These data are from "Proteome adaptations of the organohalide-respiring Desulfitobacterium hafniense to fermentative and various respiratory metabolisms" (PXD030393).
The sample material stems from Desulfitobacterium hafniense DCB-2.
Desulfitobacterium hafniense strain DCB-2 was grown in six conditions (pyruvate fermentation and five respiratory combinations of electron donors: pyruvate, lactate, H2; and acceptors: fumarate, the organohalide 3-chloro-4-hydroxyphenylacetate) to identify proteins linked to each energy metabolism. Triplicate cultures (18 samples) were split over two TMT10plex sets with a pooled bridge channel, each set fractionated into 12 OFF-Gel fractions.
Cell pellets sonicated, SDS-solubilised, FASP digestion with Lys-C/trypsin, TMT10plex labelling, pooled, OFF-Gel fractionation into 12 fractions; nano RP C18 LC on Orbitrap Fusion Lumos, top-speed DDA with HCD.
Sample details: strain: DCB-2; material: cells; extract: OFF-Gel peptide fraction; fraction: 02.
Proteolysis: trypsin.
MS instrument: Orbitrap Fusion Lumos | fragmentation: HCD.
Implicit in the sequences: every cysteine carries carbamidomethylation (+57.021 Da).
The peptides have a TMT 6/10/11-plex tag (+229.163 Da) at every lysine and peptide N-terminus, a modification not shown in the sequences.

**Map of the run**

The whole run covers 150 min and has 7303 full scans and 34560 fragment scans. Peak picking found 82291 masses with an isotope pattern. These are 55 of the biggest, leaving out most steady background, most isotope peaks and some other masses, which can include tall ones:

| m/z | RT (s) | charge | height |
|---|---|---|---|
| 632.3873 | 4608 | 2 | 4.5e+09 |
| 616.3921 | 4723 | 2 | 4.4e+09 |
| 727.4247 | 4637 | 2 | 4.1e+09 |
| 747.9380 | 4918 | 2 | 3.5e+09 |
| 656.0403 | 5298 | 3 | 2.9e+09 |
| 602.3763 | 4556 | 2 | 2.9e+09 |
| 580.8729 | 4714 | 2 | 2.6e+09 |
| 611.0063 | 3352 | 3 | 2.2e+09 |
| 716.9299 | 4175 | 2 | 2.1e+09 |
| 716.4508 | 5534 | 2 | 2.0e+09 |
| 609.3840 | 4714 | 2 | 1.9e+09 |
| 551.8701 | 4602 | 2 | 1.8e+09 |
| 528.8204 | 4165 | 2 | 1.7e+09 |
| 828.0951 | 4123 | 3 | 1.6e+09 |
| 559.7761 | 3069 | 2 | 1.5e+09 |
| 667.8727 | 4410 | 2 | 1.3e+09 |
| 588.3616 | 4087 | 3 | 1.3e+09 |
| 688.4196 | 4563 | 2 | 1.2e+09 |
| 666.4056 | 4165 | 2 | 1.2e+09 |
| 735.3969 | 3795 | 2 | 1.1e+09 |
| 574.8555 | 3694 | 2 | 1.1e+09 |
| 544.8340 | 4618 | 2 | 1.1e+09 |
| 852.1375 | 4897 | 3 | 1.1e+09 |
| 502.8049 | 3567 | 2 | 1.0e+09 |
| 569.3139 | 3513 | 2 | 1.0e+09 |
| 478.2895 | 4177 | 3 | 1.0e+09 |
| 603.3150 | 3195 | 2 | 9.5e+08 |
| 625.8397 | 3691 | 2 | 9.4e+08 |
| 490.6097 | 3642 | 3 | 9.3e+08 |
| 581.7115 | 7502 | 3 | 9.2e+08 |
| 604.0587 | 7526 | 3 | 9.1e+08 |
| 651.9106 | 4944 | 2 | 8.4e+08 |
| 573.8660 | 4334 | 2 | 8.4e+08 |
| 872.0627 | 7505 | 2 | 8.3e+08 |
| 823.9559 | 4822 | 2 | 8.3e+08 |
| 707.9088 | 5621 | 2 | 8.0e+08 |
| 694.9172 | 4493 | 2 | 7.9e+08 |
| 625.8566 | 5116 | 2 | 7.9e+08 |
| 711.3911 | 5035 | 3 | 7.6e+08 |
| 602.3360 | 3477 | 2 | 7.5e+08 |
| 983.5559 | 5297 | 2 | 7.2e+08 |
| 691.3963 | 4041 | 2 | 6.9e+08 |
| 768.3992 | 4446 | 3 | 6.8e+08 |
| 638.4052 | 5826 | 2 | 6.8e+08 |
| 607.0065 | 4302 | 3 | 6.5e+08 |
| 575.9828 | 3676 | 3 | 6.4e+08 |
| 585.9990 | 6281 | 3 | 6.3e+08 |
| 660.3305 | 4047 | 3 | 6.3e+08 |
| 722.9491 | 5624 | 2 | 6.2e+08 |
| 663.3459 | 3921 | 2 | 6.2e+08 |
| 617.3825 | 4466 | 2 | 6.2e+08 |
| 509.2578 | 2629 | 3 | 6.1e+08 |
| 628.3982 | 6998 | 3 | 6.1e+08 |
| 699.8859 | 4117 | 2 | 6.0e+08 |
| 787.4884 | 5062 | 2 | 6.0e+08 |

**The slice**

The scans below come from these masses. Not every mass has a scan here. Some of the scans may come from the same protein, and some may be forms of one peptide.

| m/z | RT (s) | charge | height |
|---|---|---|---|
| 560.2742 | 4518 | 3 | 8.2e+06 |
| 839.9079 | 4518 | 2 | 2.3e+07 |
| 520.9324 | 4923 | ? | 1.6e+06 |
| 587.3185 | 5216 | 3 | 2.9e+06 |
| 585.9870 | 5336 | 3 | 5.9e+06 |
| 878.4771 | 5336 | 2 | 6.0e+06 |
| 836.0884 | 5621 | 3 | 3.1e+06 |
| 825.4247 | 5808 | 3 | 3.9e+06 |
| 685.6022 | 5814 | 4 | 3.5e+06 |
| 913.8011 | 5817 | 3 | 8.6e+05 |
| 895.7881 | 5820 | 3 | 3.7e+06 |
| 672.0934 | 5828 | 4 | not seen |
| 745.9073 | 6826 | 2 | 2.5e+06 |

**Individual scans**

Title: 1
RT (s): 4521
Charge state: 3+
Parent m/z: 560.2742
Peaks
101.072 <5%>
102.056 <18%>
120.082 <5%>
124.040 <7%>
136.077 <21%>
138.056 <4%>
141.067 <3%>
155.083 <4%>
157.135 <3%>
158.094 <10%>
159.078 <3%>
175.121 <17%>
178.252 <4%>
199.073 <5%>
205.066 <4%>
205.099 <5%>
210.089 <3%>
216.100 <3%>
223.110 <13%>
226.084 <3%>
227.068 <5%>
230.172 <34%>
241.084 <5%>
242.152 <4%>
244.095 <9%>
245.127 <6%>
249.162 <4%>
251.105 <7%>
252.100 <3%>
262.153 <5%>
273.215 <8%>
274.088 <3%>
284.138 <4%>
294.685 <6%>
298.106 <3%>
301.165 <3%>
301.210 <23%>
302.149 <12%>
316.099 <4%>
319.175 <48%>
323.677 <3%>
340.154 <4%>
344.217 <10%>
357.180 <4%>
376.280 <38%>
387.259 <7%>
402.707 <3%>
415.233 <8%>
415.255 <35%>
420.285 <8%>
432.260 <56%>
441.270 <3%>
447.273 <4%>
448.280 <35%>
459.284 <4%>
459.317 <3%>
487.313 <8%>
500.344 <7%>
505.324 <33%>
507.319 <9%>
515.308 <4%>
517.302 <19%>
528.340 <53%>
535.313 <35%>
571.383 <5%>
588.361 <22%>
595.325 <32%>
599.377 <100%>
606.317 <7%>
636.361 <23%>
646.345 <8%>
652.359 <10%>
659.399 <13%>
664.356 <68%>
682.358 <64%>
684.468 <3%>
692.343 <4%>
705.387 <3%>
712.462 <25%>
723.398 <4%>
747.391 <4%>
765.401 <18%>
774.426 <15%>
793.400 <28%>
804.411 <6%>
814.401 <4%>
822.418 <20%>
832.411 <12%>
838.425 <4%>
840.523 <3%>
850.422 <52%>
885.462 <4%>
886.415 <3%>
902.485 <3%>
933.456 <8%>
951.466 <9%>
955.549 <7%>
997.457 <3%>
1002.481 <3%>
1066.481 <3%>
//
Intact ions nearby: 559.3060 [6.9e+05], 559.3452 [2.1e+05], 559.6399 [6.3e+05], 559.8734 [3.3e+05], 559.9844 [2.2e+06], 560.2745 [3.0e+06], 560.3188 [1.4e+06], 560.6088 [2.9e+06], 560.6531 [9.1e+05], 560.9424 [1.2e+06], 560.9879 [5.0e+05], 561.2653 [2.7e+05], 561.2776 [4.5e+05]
Ranked matches:
  AFSEEGM[+15.9949]SYLGSR | confident
Protein: Glycoside hydrolase family 18 (Dhaf_4489, B8FWJ2)
Annotation:
- b4, 664.36
- y6, 682.36
- y4, 432.26
- b6, 850.42
- y3, 319.18
- b3, 535.31
- b2, 448.28
- tag ion, 230.17
- y5, 595.33
- b5, 793.40
- a4, 636.36
- b1, 301.21
- imm. Y, 136.08
- y8-CH4SO, 822.42
- b3-H2O, 517.30
- imm. E, 102.06
- a5, 765.40
- y1, 175.12
- int. SY-CO, 223.11
- b6-H2O, 832.41
- y3-NH3, 302.15
- y1-NH3, 158.09
- y9-CH4SO, 951.47
- a3, 507.32
- a1, 273.22
- b4-H2O, 646.35
- a2, 420.29
- y4-NH3, 415.23
- b7-CH4SO, 933.46
- int. SY, 251.11
- y2-NH3, 245.13
- y2, 262.15
- imm. F, 120.08
- int. GM[+15.9949], 205.07
- b7, 997.46
- y8, 886.42
- b8-H2O, 1066.48
- y3-H2O, 301.17

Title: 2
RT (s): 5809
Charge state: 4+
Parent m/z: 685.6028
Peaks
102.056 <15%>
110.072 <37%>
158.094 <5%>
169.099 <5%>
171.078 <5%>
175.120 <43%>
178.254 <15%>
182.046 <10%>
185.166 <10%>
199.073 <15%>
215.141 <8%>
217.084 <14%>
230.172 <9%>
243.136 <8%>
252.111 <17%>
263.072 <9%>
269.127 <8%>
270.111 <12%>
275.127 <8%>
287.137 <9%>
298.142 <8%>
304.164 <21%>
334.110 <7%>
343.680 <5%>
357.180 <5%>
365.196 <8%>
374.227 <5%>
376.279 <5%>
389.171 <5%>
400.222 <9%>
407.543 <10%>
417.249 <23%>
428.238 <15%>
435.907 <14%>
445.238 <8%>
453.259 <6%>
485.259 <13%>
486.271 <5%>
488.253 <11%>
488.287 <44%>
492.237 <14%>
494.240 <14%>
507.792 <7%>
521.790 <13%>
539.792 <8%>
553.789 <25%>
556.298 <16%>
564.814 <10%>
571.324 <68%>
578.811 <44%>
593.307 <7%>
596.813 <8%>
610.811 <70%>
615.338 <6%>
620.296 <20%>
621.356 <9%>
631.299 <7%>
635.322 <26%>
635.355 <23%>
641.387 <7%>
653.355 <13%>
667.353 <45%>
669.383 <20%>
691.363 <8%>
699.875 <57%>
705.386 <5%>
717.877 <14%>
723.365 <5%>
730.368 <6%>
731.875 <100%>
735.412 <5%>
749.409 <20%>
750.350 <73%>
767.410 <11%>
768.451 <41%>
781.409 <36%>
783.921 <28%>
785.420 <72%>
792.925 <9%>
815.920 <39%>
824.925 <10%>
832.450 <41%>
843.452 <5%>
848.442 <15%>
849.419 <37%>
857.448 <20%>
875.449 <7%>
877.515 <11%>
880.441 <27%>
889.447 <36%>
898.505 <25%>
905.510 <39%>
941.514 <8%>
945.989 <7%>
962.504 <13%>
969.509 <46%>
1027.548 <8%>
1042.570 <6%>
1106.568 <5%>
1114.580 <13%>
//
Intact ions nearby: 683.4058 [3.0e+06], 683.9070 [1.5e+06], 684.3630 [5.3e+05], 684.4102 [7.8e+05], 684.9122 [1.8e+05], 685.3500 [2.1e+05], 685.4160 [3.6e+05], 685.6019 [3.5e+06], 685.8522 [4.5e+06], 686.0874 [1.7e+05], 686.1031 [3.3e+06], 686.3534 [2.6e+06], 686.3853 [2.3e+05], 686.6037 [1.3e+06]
Ranked matches:
  M[+15.9949]DQIVHHNLEVSELVDM[+15.9949]ALER | confident
Protein: Phosphoenolpyruvate carboxykinase (ATP) (pckA, B8FZX0)
Annotation:
- b10²⁺, 731.88
- y6, 750.35
- y7-CH4SO, 785.42
- b8²⁺, 610.81
- y5-CH4SO, 571.32
- b6, 969.51
- b9²⁺, 667.35
- y4, 488.29
- y1, 175.12
- b5, 832.45
- b5-CH4SO, 768.45
- b12-H2O²⁺, 815.92
- b6-CH4SO, 905.51
- y7, 849.42
- imm. H, 110.07
- b13²⁺, 889.45
- b11²⁺, 781.41
- b13-H2O²⁺, 880.44
- y5, 635.32
- y8-CH4SO, 898.51
- b7²⁺, 553.79
- y3, 417.25
- y2, 304.16
- b4-CH4SO, 669.38
- b3, 620.30
- int. HN, 252.11
- b3-CH4SO, 556.30
- imm. E, 102.06
- b2-CH4SO, 428.24
- int. SE-H2O, 199.07
- b2, 492.24
- int. SE, 217.08
- int. HNLE, 494.24
- y8, 962.50
- b6²⁺, 485.26
- y10-CH4SO, 1114.58
- b10³⁺, 488.25
- b12²⁺, 824.93
- b8³⁺, 407.54
- tag ion, 230.17
- y3-NH3, 400.22
- y2-NH3, 287.14
- int. DM[+15.9949], 263.07
- int. HH, 275.13
- y9-CH4SO, 1027.55
- int. HNL, 365.20
- a6, 941.51
- b9³⁺, 445.24
- int. LE, 243.14
- int. LE-CO, 215.14
- int. DM[+15.9949]A, 334.11
- b13³⁺, 593.31
- b14²⁺, 945.99
- b7-CH4SO, 1042.57
- b10-NH3²⁺, 723.37
- int. DQI, 357.18
- int. HHN, 389.17
- b7, 1106.57
- y1-NH3, 158.09

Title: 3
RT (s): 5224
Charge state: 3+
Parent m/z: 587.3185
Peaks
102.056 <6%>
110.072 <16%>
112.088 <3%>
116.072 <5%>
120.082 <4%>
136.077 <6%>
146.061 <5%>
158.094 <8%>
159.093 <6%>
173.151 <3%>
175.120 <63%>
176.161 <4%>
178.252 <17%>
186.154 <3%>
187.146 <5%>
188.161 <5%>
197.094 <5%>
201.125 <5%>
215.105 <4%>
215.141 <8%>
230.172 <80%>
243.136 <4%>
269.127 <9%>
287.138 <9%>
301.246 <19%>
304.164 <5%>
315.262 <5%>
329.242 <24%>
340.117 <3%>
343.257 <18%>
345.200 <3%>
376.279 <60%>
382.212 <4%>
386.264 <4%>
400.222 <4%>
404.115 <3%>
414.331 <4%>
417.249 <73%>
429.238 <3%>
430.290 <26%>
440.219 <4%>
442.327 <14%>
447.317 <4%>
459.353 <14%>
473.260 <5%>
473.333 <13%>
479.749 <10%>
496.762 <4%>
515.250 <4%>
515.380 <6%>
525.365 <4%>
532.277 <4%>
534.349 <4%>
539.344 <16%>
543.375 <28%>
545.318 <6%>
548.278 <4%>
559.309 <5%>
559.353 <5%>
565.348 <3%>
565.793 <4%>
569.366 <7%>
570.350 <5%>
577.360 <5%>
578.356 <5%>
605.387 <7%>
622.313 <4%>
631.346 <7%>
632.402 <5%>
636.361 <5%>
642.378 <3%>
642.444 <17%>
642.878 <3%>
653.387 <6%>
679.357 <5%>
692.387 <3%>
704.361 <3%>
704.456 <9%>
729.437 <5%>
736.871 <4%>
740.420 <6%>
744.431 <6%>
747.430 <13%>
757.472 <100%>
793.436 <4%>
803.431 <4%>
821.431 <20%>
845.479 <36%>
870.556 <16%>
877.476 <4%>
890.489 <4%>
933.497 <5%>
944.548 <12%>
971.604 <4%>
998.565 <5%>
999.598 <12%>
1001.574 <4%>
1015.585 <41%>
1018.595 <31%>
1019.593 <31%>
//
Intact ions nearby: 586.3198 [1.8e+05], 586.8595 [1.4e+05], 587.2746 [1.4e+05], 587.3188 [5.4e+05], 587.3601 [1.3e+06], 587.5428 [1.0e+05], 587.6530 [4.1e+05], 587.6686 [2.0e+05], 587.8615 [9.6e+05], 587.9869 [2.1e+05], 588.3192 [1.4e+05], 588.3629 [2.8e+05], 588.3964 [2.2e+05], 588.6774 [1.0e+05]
Ranked matches:
  LVW[+3.9949]DEGSSNYK | tentative
Protein: Glycoside hydrolase family 18 (Dhaf_4489, B8FWJ2), if the peptide is right
Annotation:
- tag ion, 230.17
- y1, 376.28
- b1, 343.26
- y2, 539.34
- b2, 442.33
- b4, 747.43
- imm. Y, 136.08
- imm. E, 102.06
- y4, 740.42
- imm. W, 159.09
- y3, 653.39
- y3-NH3, 636.36
- b6, 933.50
- b3, 632.40
- a1, 315.26
- a2, 414.33

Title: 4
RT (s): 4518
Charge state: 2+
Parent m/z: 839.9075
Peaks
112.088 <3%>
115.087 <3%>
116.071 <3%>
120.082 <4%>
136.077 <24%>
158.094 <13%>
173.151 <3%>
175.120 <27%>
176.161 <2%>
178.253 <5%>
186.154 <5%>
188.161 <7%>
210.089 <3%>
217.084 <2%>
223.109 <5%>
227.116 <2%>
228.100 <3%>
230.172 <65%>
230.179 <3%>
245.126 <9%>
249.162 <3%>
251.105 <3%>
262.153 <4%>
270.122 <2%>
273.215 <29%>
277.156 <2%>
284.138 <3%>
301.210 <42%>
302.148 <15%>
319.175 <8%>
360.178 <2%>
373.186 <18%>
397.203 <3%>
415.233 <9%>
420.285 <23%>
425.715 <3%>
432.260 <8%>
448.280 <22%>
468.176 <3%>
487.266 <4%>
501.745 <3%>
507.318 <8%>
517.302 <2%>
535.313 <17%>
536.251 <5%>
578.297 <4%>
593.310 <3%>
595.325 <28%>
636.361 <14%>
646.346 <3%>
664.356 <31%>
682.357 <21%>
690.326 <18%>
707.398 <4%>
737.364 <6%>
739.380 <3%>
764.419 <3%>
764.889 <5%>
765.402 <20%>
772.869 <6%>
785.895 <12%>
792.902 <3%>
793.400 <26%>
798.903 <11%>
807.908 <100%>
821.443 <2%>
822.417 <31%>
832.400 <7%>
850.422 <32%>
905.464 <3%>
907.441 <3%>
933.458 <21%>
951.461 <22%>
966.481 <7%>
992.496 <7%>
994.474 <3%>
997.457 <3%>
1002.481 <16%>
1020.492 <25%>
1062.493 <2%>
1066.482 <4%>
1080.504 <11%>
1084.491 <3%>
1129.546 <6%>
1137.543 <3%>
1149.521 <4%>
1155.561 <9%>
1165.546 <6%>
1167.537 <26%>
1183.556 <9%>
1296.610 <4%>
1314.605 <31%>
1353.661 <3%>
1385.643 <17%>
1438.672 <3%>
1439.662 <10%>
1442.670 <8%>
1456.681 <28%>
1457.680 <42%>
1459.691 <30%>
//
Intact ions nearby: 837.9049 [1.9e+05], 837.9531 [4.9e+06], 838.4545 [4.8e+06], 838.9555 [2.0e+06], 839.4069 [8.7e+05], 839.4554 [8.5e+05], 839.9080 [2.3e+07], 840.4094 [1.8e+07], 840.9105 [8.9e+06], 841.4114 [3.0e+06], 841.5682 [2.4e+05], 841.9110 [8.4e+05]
Same neutral mass as scan 1, at another charge and at about the same time. The peaks in common include scan 1's b6, b7, y1, y2, y3, y4, y5 and y6.
Ranked matches:
  AFSEEGM[+15.9949]SYLGSR | confident
Protein: Glycoside hydrolase family 18 (Dhaf_4489, B8FWJ2)
Annotation:
- prec-CH4SO²⁺, 807.91
- tag ion, 230.17
- b1, 301.21
- b6, 850.42
- b4, 664.36
- y8-CH4SO, 822.42
- y12-CH4SO, 1314.61
- a1, 273.22
- y5, 595.33
- y1, 175.12
- y11-CH4SO, 1167.54
- b5, 793.40
- b8-CH4SO, 1020.49
- imm. Y, 136.08
- a2, 420.29
- y9-CH4SO, 951.46
- b2, 448.28
- b7-CH4SO, 933.46
- y6, 682.36
- a5, 765.40
- b3, 535.31
- y3-NH3, 302.15
- a4, 636.36
- y1-NH3, 158.09
- y10-CH4SO, 1080.50
- b9-CH4SO, 1183.56
- y2-NH3, 245.13
- y4-NH3, 415.23
- y4, 432.26
- a3, 507.32
- y3, 319.18
- y2, 262.15
- imm. F, 120.08
- b8-H2O, 1066.48
- y5-NH3, 578.30
- b7, 997.46
- b8, 1084.49
- b4-H2O, 646.35
- imm. R-NH3, 112.09
- b11-CH4SO, 1353.66
- b3-H2O, 517.30

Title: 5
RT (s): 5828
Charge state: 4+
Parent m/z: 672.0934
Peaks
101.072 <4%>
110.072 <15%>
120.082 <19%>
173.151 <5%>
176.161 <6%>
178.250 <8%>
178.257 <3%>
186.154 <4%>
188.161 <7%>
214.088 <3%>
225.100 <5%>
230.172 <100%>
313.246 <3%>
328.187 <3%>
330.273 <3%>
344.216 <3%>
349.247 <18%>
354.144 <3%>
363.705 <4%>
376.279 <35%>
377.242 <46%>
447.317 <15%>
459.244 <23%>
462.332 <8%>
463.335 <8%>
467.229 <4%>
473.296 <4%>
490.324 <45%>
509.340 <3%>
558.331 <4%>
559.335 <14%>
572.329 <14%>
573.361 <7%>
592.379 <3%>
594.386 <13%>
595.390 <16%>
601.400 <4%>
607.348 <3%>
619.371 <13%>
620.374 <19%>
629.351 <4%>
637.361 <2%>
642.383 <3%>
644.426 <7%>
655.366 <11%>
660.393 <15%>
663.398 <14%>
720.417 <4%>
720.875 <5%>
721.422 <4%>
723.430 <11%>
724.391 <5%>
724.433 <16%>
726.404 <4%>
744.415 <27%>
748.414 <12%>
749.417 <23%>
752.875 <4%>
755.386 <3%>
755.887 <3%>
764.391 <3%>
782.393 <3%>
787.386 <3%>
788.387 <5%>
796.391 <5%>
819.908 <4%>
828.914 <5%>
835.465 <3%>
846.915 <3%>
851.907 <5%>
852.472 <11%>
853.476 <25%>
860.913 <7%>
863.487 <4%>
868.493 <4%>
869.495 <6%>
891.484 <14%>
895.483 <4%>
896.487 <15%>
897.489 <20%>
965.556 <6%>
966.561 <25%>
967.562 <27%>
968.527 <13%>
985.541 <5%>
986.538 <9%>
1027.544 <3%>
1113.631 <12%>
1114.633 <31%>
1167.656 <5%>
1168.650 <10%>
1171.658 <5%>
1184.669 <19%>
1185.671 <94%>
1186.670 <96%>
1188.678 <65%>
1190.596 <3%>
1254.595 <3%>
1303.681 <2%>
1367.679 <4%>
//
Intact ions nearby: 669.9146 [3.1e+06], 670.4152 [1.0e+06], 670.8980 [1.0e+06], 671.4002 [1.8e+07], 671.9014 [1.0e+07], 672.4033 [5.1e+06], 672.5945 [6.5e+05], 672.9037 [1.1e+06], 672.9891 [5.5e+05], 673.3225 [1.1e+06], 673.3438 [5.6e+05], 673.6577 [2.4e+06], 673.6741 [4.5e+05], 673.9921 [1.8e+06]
Ranked matches:
  NDLTAFM[+15.9949]ESLHSELQSM[+15.9949]NK | confident
Protein: Glycoside hydrolase family 18 (Dhaf_4489, B8FWJ2)
Annotation:
- tag ion, 230.17
- y2, 490.32
- y1, 376.28
- b5, 744.42
- b2, 459.24
- imm. F, 120.08
- imm. H, 110.07
- y4-CH4SO, 660.39
- b3, 572.33
- b6, 891.48
- b4-H2O, 655.37
- b13²⁺, 860.91
- y3-CH4SO, 573.36
- b12²⁺, 796.39
- b13-H2O²⁺, 851.91
- y4, 724.39
- b5-H2O, 726.40
- a6, 863.49
- b10, 1367.68
- y2-NH3, 473.30
- imm. Q, 101.07
- b11²⁺, 752.88
- b1, 344.22
- b9, 1254.60
- b9-CH4SO, 1190.60
- b12-H2O²⁺, 787.39
- b10-CH4SO, 1303.68
- y3, 637.36

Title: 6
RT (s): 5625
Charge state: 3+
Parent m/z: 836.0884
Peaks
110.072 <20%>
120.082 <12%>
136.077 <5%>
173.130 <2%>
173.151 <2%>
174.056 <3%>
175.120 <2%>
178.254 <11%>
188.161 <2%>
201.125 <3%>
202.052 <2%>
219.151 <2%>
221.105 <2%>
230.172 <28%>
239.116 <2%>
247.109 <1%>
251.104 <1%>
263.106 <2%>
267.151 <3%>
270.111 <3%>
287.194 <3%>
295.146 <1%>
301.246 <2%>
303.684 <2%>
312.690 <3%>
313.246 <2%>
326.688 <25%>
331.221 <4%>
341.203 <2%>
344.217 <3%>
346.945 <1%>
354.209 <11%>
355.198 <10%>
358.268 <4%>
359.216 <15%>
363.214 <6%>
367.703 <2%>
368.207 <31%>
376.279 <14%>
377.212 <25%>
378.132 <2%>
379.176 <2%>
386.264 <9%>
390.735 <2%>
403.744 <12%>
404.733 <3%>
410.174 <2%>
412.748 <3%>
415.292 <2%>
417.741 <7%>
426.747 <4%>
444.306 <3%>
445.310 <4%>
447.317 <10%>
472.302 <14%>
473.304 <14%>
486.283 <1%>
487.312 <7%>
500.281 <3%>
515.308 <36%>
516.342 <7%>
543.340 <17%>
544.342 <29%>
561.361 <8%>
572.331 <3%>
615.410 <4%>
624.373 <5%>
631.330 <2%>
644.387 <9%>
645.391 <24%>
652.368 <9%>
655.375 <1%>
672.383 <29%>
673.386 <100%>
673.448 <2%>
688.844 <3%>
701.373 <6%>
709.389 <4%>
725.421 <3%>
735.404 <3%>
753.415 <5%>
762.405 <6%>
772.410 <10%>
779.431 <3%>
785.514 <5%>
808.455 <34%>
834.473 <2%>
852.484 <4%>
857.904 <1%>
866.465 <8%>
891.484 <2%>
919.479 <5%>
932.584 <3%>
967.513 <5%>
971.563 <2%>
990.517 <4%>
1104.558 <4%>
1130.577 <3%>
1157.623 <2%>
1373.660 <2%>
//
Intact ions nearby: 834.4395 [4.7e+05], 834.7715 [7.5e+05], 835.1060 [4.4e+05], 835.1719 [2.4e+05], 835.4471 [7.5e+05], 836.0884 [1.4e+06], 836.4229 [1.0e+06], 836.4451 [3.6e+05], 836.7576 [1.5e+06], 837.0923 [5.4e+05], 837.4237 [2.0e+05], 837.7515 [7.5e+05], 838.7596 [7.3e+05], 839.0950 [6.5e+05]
Ranked matches:
  GVEHTVFFDDYTSW[+31.9898]NAK | fairly confident
Protein: Glycoside hydrolase family 18 (Dhaf_4489, B8FWJ2)
Annotation:
- b3, 515.31
- b5-H2O²⁺, 368.21
- tag ion, 230.17
- b5²⁺, 377.21
- b4²⁺, 326.69
- imm. H, 110.07
- y1, 376.28
- imm. F, 120.08
- y2, 447.32
- b2, 386.26
- b4, 652.37
- y5, 866.47
- y3, 561.36
- a3, 487.31
- b6-H2O²⁺, 417.74
- y4-NH3, 762.41
- y6, 967.51
- imm. Y, 136.08
- b5, 753.42
- a4, 624.37
- b6, 852.48
- b6²⁺, 426.75
- a2, 358.27
- b5-H2O, 735.40
- b7²⁺, 500.28
- y7, 1130.58
- a5, 725.42
- b1, 287.19
- b10²⁺, 688.84
- y4, 779.43
- int. FDD, 378.13
- b6-H2O, 834.47
- b9²⁺, 631.33
- int. FFD, 410.17

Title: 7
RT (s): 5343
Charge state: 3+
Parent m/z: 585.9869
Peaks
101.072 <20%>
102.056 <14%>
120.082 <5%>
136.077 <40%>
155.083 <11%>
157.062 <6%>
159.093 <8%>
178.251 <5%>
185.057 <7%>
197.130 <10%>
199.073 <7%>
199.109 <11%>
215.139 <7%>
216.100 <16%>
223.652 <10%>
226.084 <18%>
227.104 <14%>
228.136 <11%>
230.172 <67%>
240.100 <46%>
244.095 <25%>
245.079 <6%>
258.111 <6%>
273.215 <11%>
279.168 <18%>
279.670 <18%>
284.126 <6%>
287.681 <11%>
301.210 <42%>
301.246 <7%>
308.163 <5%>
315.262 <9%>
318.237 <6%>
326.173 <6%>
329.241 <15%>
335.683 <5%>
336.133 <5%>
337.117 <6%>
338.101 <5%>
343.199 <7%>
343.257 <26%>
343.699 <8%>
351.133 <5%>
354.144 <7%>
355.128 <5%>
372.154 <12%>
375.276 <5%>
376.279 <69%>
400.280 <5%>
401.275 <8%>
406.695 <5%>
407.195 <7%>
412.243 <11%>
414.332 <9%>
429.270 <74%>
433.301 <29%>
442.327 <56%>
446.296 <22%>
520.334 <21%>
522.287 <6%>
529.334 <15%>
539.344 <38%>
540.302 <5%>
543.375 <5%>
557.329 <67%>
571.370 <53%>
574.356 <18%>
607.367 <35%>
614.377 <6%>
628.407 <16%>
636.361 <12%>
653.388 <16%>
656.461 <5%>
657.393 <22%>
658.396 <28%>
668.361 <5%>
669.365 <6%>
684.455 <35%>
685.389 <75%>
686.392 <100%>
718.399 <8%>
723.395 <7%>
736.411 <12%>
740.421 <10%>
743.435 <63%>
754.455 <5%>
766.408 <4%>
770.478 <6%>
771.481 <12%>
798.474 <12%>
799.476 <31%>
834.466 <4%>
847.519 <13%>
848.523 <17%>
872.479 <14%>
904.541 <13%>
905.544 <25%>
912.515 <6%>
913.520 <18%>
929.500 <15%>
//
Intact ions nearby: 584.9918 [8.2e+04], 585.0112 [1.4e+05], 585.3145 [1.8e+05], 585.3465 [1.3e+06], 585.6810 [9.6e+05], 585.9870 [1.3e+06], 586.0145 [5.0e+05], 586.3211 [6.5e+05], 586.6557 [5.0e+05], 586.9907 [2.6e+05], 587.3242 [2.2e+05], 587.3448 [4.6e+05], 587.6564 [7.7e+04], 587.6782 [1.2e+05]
Ranked matches:
  LVWDEGSSNYK | confident
Protein: Glycoside hydrolase family 18 (Dhaf_4489, B8FWJ2)
Annotation:
- y1, 376.28
- tag ion, 230.17
- b4, 743.44
- b2, 442.33
- imm. Y, 136.08
- y2, 539.34
- b1, 343.26
- y3, 653.39
- b3, 628.41
- b6, 929.50
- imm. E, 102.06
- b5, 872.48
- y3-NH3, 636.36
- y4, 740.42
- a1, 315.26
- a2, 414.33
- imm. W, 159.09
- y4-NH3, 723.40

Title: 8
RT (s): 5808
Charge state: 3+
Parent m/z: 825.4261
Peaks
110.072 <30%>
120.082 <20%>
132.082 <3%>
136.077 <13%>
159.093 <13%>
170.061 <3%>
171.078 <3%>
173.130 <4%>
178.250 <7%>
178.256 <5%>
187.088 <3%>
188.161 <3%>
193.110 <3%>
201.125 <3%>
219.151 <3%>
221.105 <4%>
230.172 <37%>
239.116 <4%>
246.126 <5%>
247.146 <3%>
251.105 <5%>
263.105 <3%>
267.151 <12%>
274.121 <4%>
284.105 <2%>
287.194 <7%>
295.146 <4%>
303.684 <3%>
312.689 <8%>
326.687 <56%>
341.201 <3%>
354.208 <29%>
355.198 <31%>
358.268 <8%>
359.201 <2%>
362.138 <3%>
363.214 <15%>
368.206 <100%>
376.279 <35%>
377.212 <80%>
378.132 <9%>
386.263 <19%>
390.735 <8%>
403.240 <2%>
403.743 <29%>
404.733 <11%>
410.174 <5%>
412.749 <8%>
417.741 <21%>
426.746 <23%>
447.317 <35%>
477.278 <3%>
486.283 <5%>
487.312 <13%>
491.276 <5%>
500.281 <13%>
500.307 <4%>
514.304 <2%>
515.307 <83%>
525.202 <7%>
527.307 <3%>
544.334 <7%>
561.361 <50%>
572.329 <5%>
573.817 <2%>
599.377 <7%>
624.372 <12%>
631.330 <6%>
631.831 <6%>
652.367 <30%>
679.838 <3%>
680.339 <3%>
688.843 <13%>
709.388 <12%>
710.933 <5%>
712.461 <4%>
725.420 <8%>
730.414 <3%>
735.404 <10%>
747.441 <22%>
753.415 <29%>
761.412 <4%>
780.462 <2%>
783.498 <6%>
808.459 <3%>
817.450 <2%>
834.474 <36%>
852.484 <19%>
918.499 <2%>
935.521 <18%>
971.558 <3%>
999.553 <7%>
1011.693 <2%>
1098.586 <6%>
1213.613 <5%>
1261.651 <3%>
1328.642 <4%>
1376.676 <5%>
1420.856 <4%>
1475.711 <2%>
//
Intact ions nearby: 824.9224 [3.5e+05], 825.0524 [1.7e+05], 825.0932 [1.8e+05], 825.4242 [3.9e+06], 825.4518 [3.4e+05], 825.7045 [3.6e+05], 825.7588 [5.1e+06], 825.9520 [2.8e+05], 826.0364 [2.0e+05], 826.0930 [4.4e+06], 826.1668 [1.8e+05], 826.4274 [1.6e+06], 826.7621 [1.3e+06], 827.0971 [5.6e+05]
Against scan 6, this peptide measures about 31.99 Da lighter. Shared peaks include that scan's b6, b6²⁺, b7²⁺, b9²⁺, b10²⁺, y1, y2 and y3. Shifted by that mass: that scan's y4 to 747.44, y5 to 834.47, y6 to 935.52, y7 to 1098.59.
Ranked matches:
  GVEHTVFFDDYTSWNAK | confident
Protein: Glycoside hydrolase family 18 (Dhaf_4489, B8FWJ2)
Annotation:
- b5-H2O²⁺, 368.21
- b3, 515.31
- b5²⁺, 377.21
- b4²⁺, 326.69
- y3, 561.36
- tag ion, 230.17
- y5, 834.47
- y2, 447.32
- y1, 376.28
- b4, 652.37
- imm. H, 110.07
- b5, 753.42
- b6²⁺, 426.75
- y4, 747.44
- y5²⁺, 417.74
- imm. F, 120.08
- b2, 386.26
- b6, 852.48
- y6, 935.52
- imm. W, 159.09
- imm. Y, 136.08
- b10²⁺, 688.84
- a3, 487.31
- b7²⁺, 500.28
- int. FF-CO, 267.15
- a4, 624.37
- b5-H2O, 735.40
- int. FDD, 378.13
- a2, 358.27
- a5, 725.42
- b7, 999.55
- y3-NH3, 544.33
- int. FFDD, 525.20
- b1, 287.19
- b9²⁺ M+1, 631.83
- b9²⁺, 631.33
- y7, 1098.59
- int. FFD, 410.17
- int. SW-CO, 246.13
- b10, 1376.68
- b7-H2O²⁺, 491.28
- y8, 1213.61
- int. FF, 295.15
- y9, 1328.64
- int. TV-CO, 173.13
- int. SW, 274.12
- int. HT, 239.12
- int. HT-H2O, 221.11
- int. VF-CO, 219.15
- int. FD, 263.11
- b10-H2O²⁺ M+1, 680.34
- a7, 971.56
- int. TV, 201.13
- int. VF, 247.15
- b10-H2O²⁺, 679.84
- b9, 1261.65
- y4-NH3, 730.41
- y6-NH3, 918.50
- y10, 1475.71
- y5-NH3, 817.45
- b8²⁺, 573.82

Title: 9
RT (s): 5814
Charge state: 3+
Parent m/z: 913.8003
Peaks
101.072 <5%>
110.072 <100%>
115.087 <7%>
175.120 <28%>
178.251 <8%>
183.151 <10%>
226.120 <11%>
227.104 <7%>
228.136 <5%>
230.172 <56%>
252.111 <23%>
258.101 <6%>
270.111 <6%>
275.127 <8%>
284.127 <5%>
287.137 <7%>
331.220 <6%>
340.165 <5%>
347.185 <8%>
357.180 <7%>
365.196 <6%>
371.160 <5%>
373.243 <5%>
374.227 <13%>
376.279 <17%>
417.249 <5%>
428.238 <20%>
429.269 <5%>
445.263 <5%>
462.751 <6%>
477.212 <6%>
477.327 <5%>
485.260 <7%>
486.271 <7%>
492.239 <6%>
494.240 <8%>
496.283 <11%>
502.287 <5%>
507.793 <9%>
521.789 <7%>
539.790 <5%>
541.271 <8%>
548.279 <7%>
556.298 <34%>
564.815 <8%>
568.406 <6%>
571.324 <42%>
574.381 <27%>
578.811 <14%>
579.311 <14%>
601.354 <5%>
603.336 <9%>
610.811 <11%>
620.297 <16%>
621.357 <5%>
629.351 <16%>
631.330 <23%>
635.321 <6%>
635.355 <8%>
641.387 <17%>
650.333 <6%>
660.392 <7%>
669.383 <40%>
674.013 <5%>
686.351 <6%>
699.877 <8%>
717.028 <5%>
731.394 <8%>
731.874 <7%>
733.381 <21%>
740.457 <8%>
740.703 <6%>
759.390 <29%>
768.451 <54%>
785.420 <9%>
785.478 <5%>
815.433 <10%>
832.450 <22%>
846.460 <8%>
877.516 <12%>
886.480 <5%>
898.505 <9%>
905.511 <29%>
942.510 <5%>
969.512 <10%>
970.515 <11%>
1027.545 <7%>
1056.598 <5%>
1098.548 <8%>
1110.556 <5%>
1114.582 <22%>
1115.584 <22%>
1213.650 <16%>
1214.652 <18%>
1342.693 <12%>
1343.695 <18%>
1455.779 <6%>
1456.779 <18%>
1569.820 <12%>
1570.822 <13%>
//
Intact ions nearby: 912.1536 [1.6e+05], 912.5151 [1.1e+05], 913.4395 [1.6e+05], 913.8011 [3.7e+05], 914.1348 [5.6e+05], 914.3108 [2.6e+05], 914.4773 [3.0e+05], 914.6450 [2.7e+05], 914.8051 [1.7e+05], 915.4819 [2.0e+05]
The same neutral mass as scan 2, in a different charge state and at about the same time. The peaks in common include that scan's b5, b6, b6²⁺, b8²⁺, b10²⁺, y1, y3 and y5.
Ranked matches:
  M[+15.9949]DQIVHHNLEVSELVDM[+15.9949]ALER | confident
Protein: Phosphoenolpyruvate carboxykinase (ATP) (pckA, B8FZX0)
Annotation:
- imm. H, 110.07
- tag ion, 230.17
- b5-CH4SO, 768.45
- y5-CH4SO, 571.32
- b4-CH4SO, 669.38
- b3-CH4SO, 556.30
- b6-CH4SO, 905.51
- y1, 175.12
- y19-H2O²⁺, 1115.58
- y10-CH4SO, 1114.58
- b5, 832.45
- b4, 733.38
- b2-CH4SO, 428.24
- y12-CH4SO M+1, 1343.70
- y11-CH4SO M+1, 1214.65
- b3, 620.30
- y11-CH4SO, 1213.65
- y14-CH4SO M+1, 1570.82
- y14-CH4SO, 1569.82
- y12-CH4SO, 1342.69
- b6 M+1, 970.52
- b8²⁺, 610.81
- b6, 969.51
- y8-CH4SO, 898.51
- y7-CH4SO, 785.42
- int. HNLE, 494.24
- int. DQI, 357.18
- y2-NH3, 287.14
- y9-CH4SO, 1027.55
- b10²⁺, 731.87
- b6²⁺, 485.26
- y13-CH4SO, 1455.78
- y5, 635.32
- y6-CH4SO, 686.35
- b2, 492.24
- int. HNL, 365.20
- y3, 417.25
- imm. Q, 101.07

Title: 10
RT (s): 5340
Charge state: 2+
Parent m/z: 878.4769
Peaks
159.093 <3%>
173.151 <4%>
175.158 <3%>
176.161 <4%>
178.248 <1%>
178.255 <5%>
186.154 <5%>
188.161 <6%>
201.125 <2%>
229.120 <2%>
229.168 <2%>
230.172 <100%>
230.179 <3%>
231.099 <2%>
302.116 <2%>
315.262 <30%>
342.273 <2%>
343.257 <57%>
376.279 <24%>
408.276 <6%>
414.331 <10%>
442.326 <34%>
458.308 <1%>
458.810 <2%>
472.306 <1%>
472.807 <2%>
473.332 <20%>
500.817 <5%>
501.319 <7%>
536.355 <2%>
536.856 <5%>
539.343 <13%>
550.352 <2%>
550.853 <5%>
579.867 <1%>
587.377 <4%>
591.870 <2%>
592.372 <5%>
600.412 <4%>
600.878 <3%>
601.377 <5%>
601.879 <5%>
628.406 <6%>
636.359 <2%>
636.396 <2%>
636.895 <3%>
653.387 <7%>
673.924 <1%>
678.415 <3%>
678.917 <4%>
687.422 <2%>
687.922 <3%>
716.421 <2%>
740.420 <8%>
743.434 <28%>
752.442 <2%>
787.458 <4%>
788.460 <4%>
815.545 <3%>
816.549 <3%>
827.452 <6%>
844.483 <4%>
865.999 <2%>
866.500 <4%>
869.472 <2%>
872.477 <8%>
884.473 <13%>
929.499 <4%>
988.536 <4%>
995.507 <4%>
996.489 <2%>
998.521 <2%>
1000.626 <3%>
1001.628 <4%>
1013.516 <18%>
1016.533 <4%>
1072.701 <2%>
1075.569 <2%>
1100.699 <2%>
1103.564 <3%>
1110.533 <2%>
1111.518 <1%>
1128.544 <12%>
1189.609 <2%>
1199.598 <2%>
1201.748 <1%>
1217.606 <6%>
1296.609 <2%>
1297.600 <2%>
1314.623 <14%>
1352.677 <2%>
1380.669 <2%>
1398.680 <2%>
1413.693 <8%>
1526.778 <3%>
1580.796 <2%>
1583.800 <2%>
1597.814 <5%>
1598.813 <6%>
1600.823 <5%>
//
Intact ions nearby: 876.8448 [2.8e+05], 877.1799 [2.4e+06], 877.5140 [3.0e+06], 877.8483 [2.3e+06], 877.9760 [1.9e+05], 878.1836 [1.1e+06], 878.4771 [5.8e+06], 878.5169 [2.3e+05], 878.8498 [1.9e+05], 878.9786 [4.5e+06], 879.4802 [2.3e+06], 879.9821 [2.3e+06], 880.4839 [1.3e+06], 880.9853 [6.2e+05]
Same neutral mass as scan 7, in a different charge state and at about the same time. Shared peaks include scan 7's b3, b4, b5, b6, y1, y2, y3 and y4.
Ranked matches:
  LVWDEGSSNYK | confident
Protein: Glycoside hydrolase family 18 (Dhaf_4489, B8FWJ2)
Annotation:
- tag ion, 230.17
- b1, 343.26
- b2, 442.33
- a1, 315.26
- b4, 743.43
- y1, 376.28
- y7, 1013.52
- y9, 1314.62
- y6, 884.47
- y2, 539.34
- y8, 1128.54
- a2, 414.33
- y4, 740.42
- b5, 872.48
- y10, 1413.69
- y3, 653.39
- b3, 628.41
- b9, 1217.61
- y5, 827.45
- y7-H2O, 995.51
- b6, 929.50
- a5, 844.48
- b7, 1016.53
- a7, 988.54
- a3, 600.41
- b8, 1103.56
- imm. W, 159.09
- b10, 1380.67
- y7-NH3, 996.49
- a8, 1075.57
- y9-NH3, 1297.60
- b7-H2O, 998.52
- y3-NH3, 636.36
- a10, 1352.68
- a9, 1189.61
- y9-H2O, 1296.61
- b9-H2O, 1199.60
- prec-H2O²⁺, 869.47
- y8-H2O, 1110.53
- int. WD, 302.12
- y8-NH3, 1111.52

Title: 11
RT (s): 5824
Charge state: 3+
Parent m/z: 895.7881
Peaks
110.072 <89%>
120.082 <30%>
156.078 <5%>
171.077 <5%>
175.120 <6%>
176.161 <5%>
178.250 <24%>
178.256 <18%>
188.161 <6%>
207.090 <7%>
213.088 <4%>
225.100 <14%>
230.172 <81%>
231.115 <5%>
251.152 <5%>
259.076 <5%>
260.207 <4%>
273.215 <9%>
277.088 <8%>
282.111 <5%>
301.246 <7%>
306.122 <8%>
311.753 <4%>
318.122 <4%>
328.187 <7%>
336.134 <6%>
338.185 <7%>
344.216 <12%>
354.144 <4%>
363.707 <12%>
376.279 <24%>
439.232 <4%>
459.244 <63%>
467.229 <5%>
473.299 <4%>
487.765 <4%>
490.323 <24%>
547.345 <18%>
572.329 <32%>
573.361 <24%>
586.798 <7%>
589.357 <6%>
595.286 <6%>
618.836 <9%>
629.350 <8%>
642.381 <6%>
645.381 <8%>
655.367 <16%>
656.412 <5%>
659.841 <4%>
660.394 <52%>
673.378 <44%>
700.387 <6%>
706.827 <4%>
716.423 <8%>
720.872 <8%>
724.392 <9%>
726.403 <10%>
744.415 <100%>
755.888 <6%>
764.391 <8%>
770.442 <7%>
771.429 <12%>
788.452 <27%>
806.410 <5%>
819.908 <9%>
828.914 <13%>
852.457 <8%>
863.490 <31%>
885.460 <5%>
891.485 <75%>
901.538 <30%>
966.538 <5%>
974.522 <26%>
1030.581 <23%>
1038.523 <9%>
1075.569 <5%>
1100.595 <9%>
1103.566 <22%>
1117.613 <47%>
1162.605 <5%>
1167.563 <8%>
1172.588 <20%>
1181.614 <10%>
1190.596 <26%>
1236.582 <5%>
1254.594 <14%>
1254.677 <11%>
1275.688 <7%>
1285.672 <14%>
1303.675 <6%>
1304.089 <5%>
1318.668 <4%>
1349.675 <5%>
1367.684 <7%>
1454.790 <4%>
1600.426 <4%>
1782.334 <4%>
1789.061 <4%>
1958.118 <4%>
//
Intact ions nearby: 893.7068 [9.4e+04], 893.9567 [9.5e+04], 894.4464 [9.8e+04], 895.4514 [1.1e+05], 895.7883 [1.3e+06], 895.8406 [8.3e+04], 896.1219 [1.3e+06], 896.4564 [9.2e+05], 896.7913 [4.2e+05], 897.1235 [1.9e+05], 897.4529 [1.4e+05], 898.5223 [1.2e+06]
Same neutral mass as scan 5, at another charge and at about the same time. Shared peaks include scan 5's b3, b5, b6, b9, b10, y1, y2 and y4.
Ranked matches:
  NDLTAFM[+15.9949]ESLHSELQSM[+15.9949]NK | confident
Protein: Glycoside hydrolase family 18 (Dhaf_4489, B8FWJ2)
Annotation:
- b5, 744.42
- imm. H, 110.07
- tag ion, 230.17
- b6, 891.49
- b2, 459.24
- y4-CH4SO, 660.39
- y8-CH4SO, 1117.61
- b4, 673.38
- b3, 572.33
- a6, 863.49
- imm. F, 120.08
- y6-CH4SO, 901.54
- y5-CH4SO, 788.45
- b9-CH4SO, 1190.60
- b7-CH4SO, 974.52
- y2, 490.32
- y3-CH4SO, 573.36
- y1, 376.28
- y7-CH4SO, 1030.58
- b8-CH4SO, 1103.57
- b4-H2O, 655.37
- int. HS, 225.10
- b9, 1254.59
- b1, 344.22
- y9-CH4SO, 1254.68
- y8, 1181.61
- b5-H2O, 726.40
- y4, 724.39
- b7, 1038.52
- y5, 852.46
- b8, 1167.56
- int. M[+15.9949]E, 277.09
- a5, 716.42
- a4, 645.38
- b10, 1367.68
- int. HS-H2O, 207.09
- int. SLH, 338.19
- int. HSE-H2O, 336.13
- b9-H2O, 1236.58
- int. ESLH, 467.23
- int. LH, 251.15
- b10-H2O, 1349.68
- int. M[+15.9949]E-H2O, 259.08
- y9²⁺, 659.84
- y9, 1318.67
- y11-CH4SO, 1454.79
- int. HSE, 354.14
- y2-NH3, 473.30

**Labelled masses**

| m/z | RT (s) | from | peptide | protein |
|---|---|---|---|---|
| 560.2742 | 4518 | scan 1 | AFSEEGM[+15.9949]SYLGSR | Glycoside hydrolase family 18 (B8FWJ2) |
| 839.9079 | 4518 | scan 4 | AFSEEGM[+15.9949]SYLGSR | Glycoside hydrolase family 18 (B8FWJ2) |
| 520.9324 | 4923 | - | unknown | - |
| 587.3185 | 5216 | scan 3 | LVW[+3.9949]DEGSSNYK (only a guess) | Glycoside hydrolase family 18 (B8FWJ2), if the peptide is right |
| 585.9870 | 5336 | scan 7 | LVWDEGSSNYK | Glycoside hydrolase family 18 (B8FWJ2) |
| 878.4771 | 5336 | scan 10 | LVWDEGSSNYK | Glycoside hydrolase family 18 (B8FWJ2) |
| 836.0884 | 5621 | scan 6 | GVEHTVFFDDYTSW[+31.9898]NAK | Glycoside hydrolase family 18 (B8FWJ2) |
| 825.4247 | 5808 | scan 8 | GVEHTVFFDDYTSWNAK | Glycoside hydrolase family 18 (B8FWJ2) |
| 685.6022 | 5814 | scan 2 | M[+15.9949]DQIVHHNLEVSELVDM[+15.9949]ALER | pckA |
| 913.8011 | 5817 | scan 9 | M[+15.9949]DQIVHHNLEVSELVDM[+15.9949]ALER | pckA |
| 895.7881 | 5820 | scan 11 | NDLTAFM[+15.9949]ESLHSELQSM[+15.9949]NK | Glycoside hydrolase family 18 (B8FWJ2) |
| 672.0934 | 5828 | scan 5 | NDLTAFM[+15.9949]ESLHSELQSM[+15.9949]NK | Glycoside hydrolase family 18 (B8FWJ2) |
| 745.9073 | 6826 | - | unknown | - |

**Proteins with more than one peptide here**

- Scans 1, 4, 5, 6, 7, 8, 10 and 11: 4 peptides of Glycoside hydrolase family 18 (Dhaf_4489, B8FWJ2). These scans cover residues 299-311, 392-402, 477-495 and 635-651 of its 688 residues. Scan 3 may belong here too.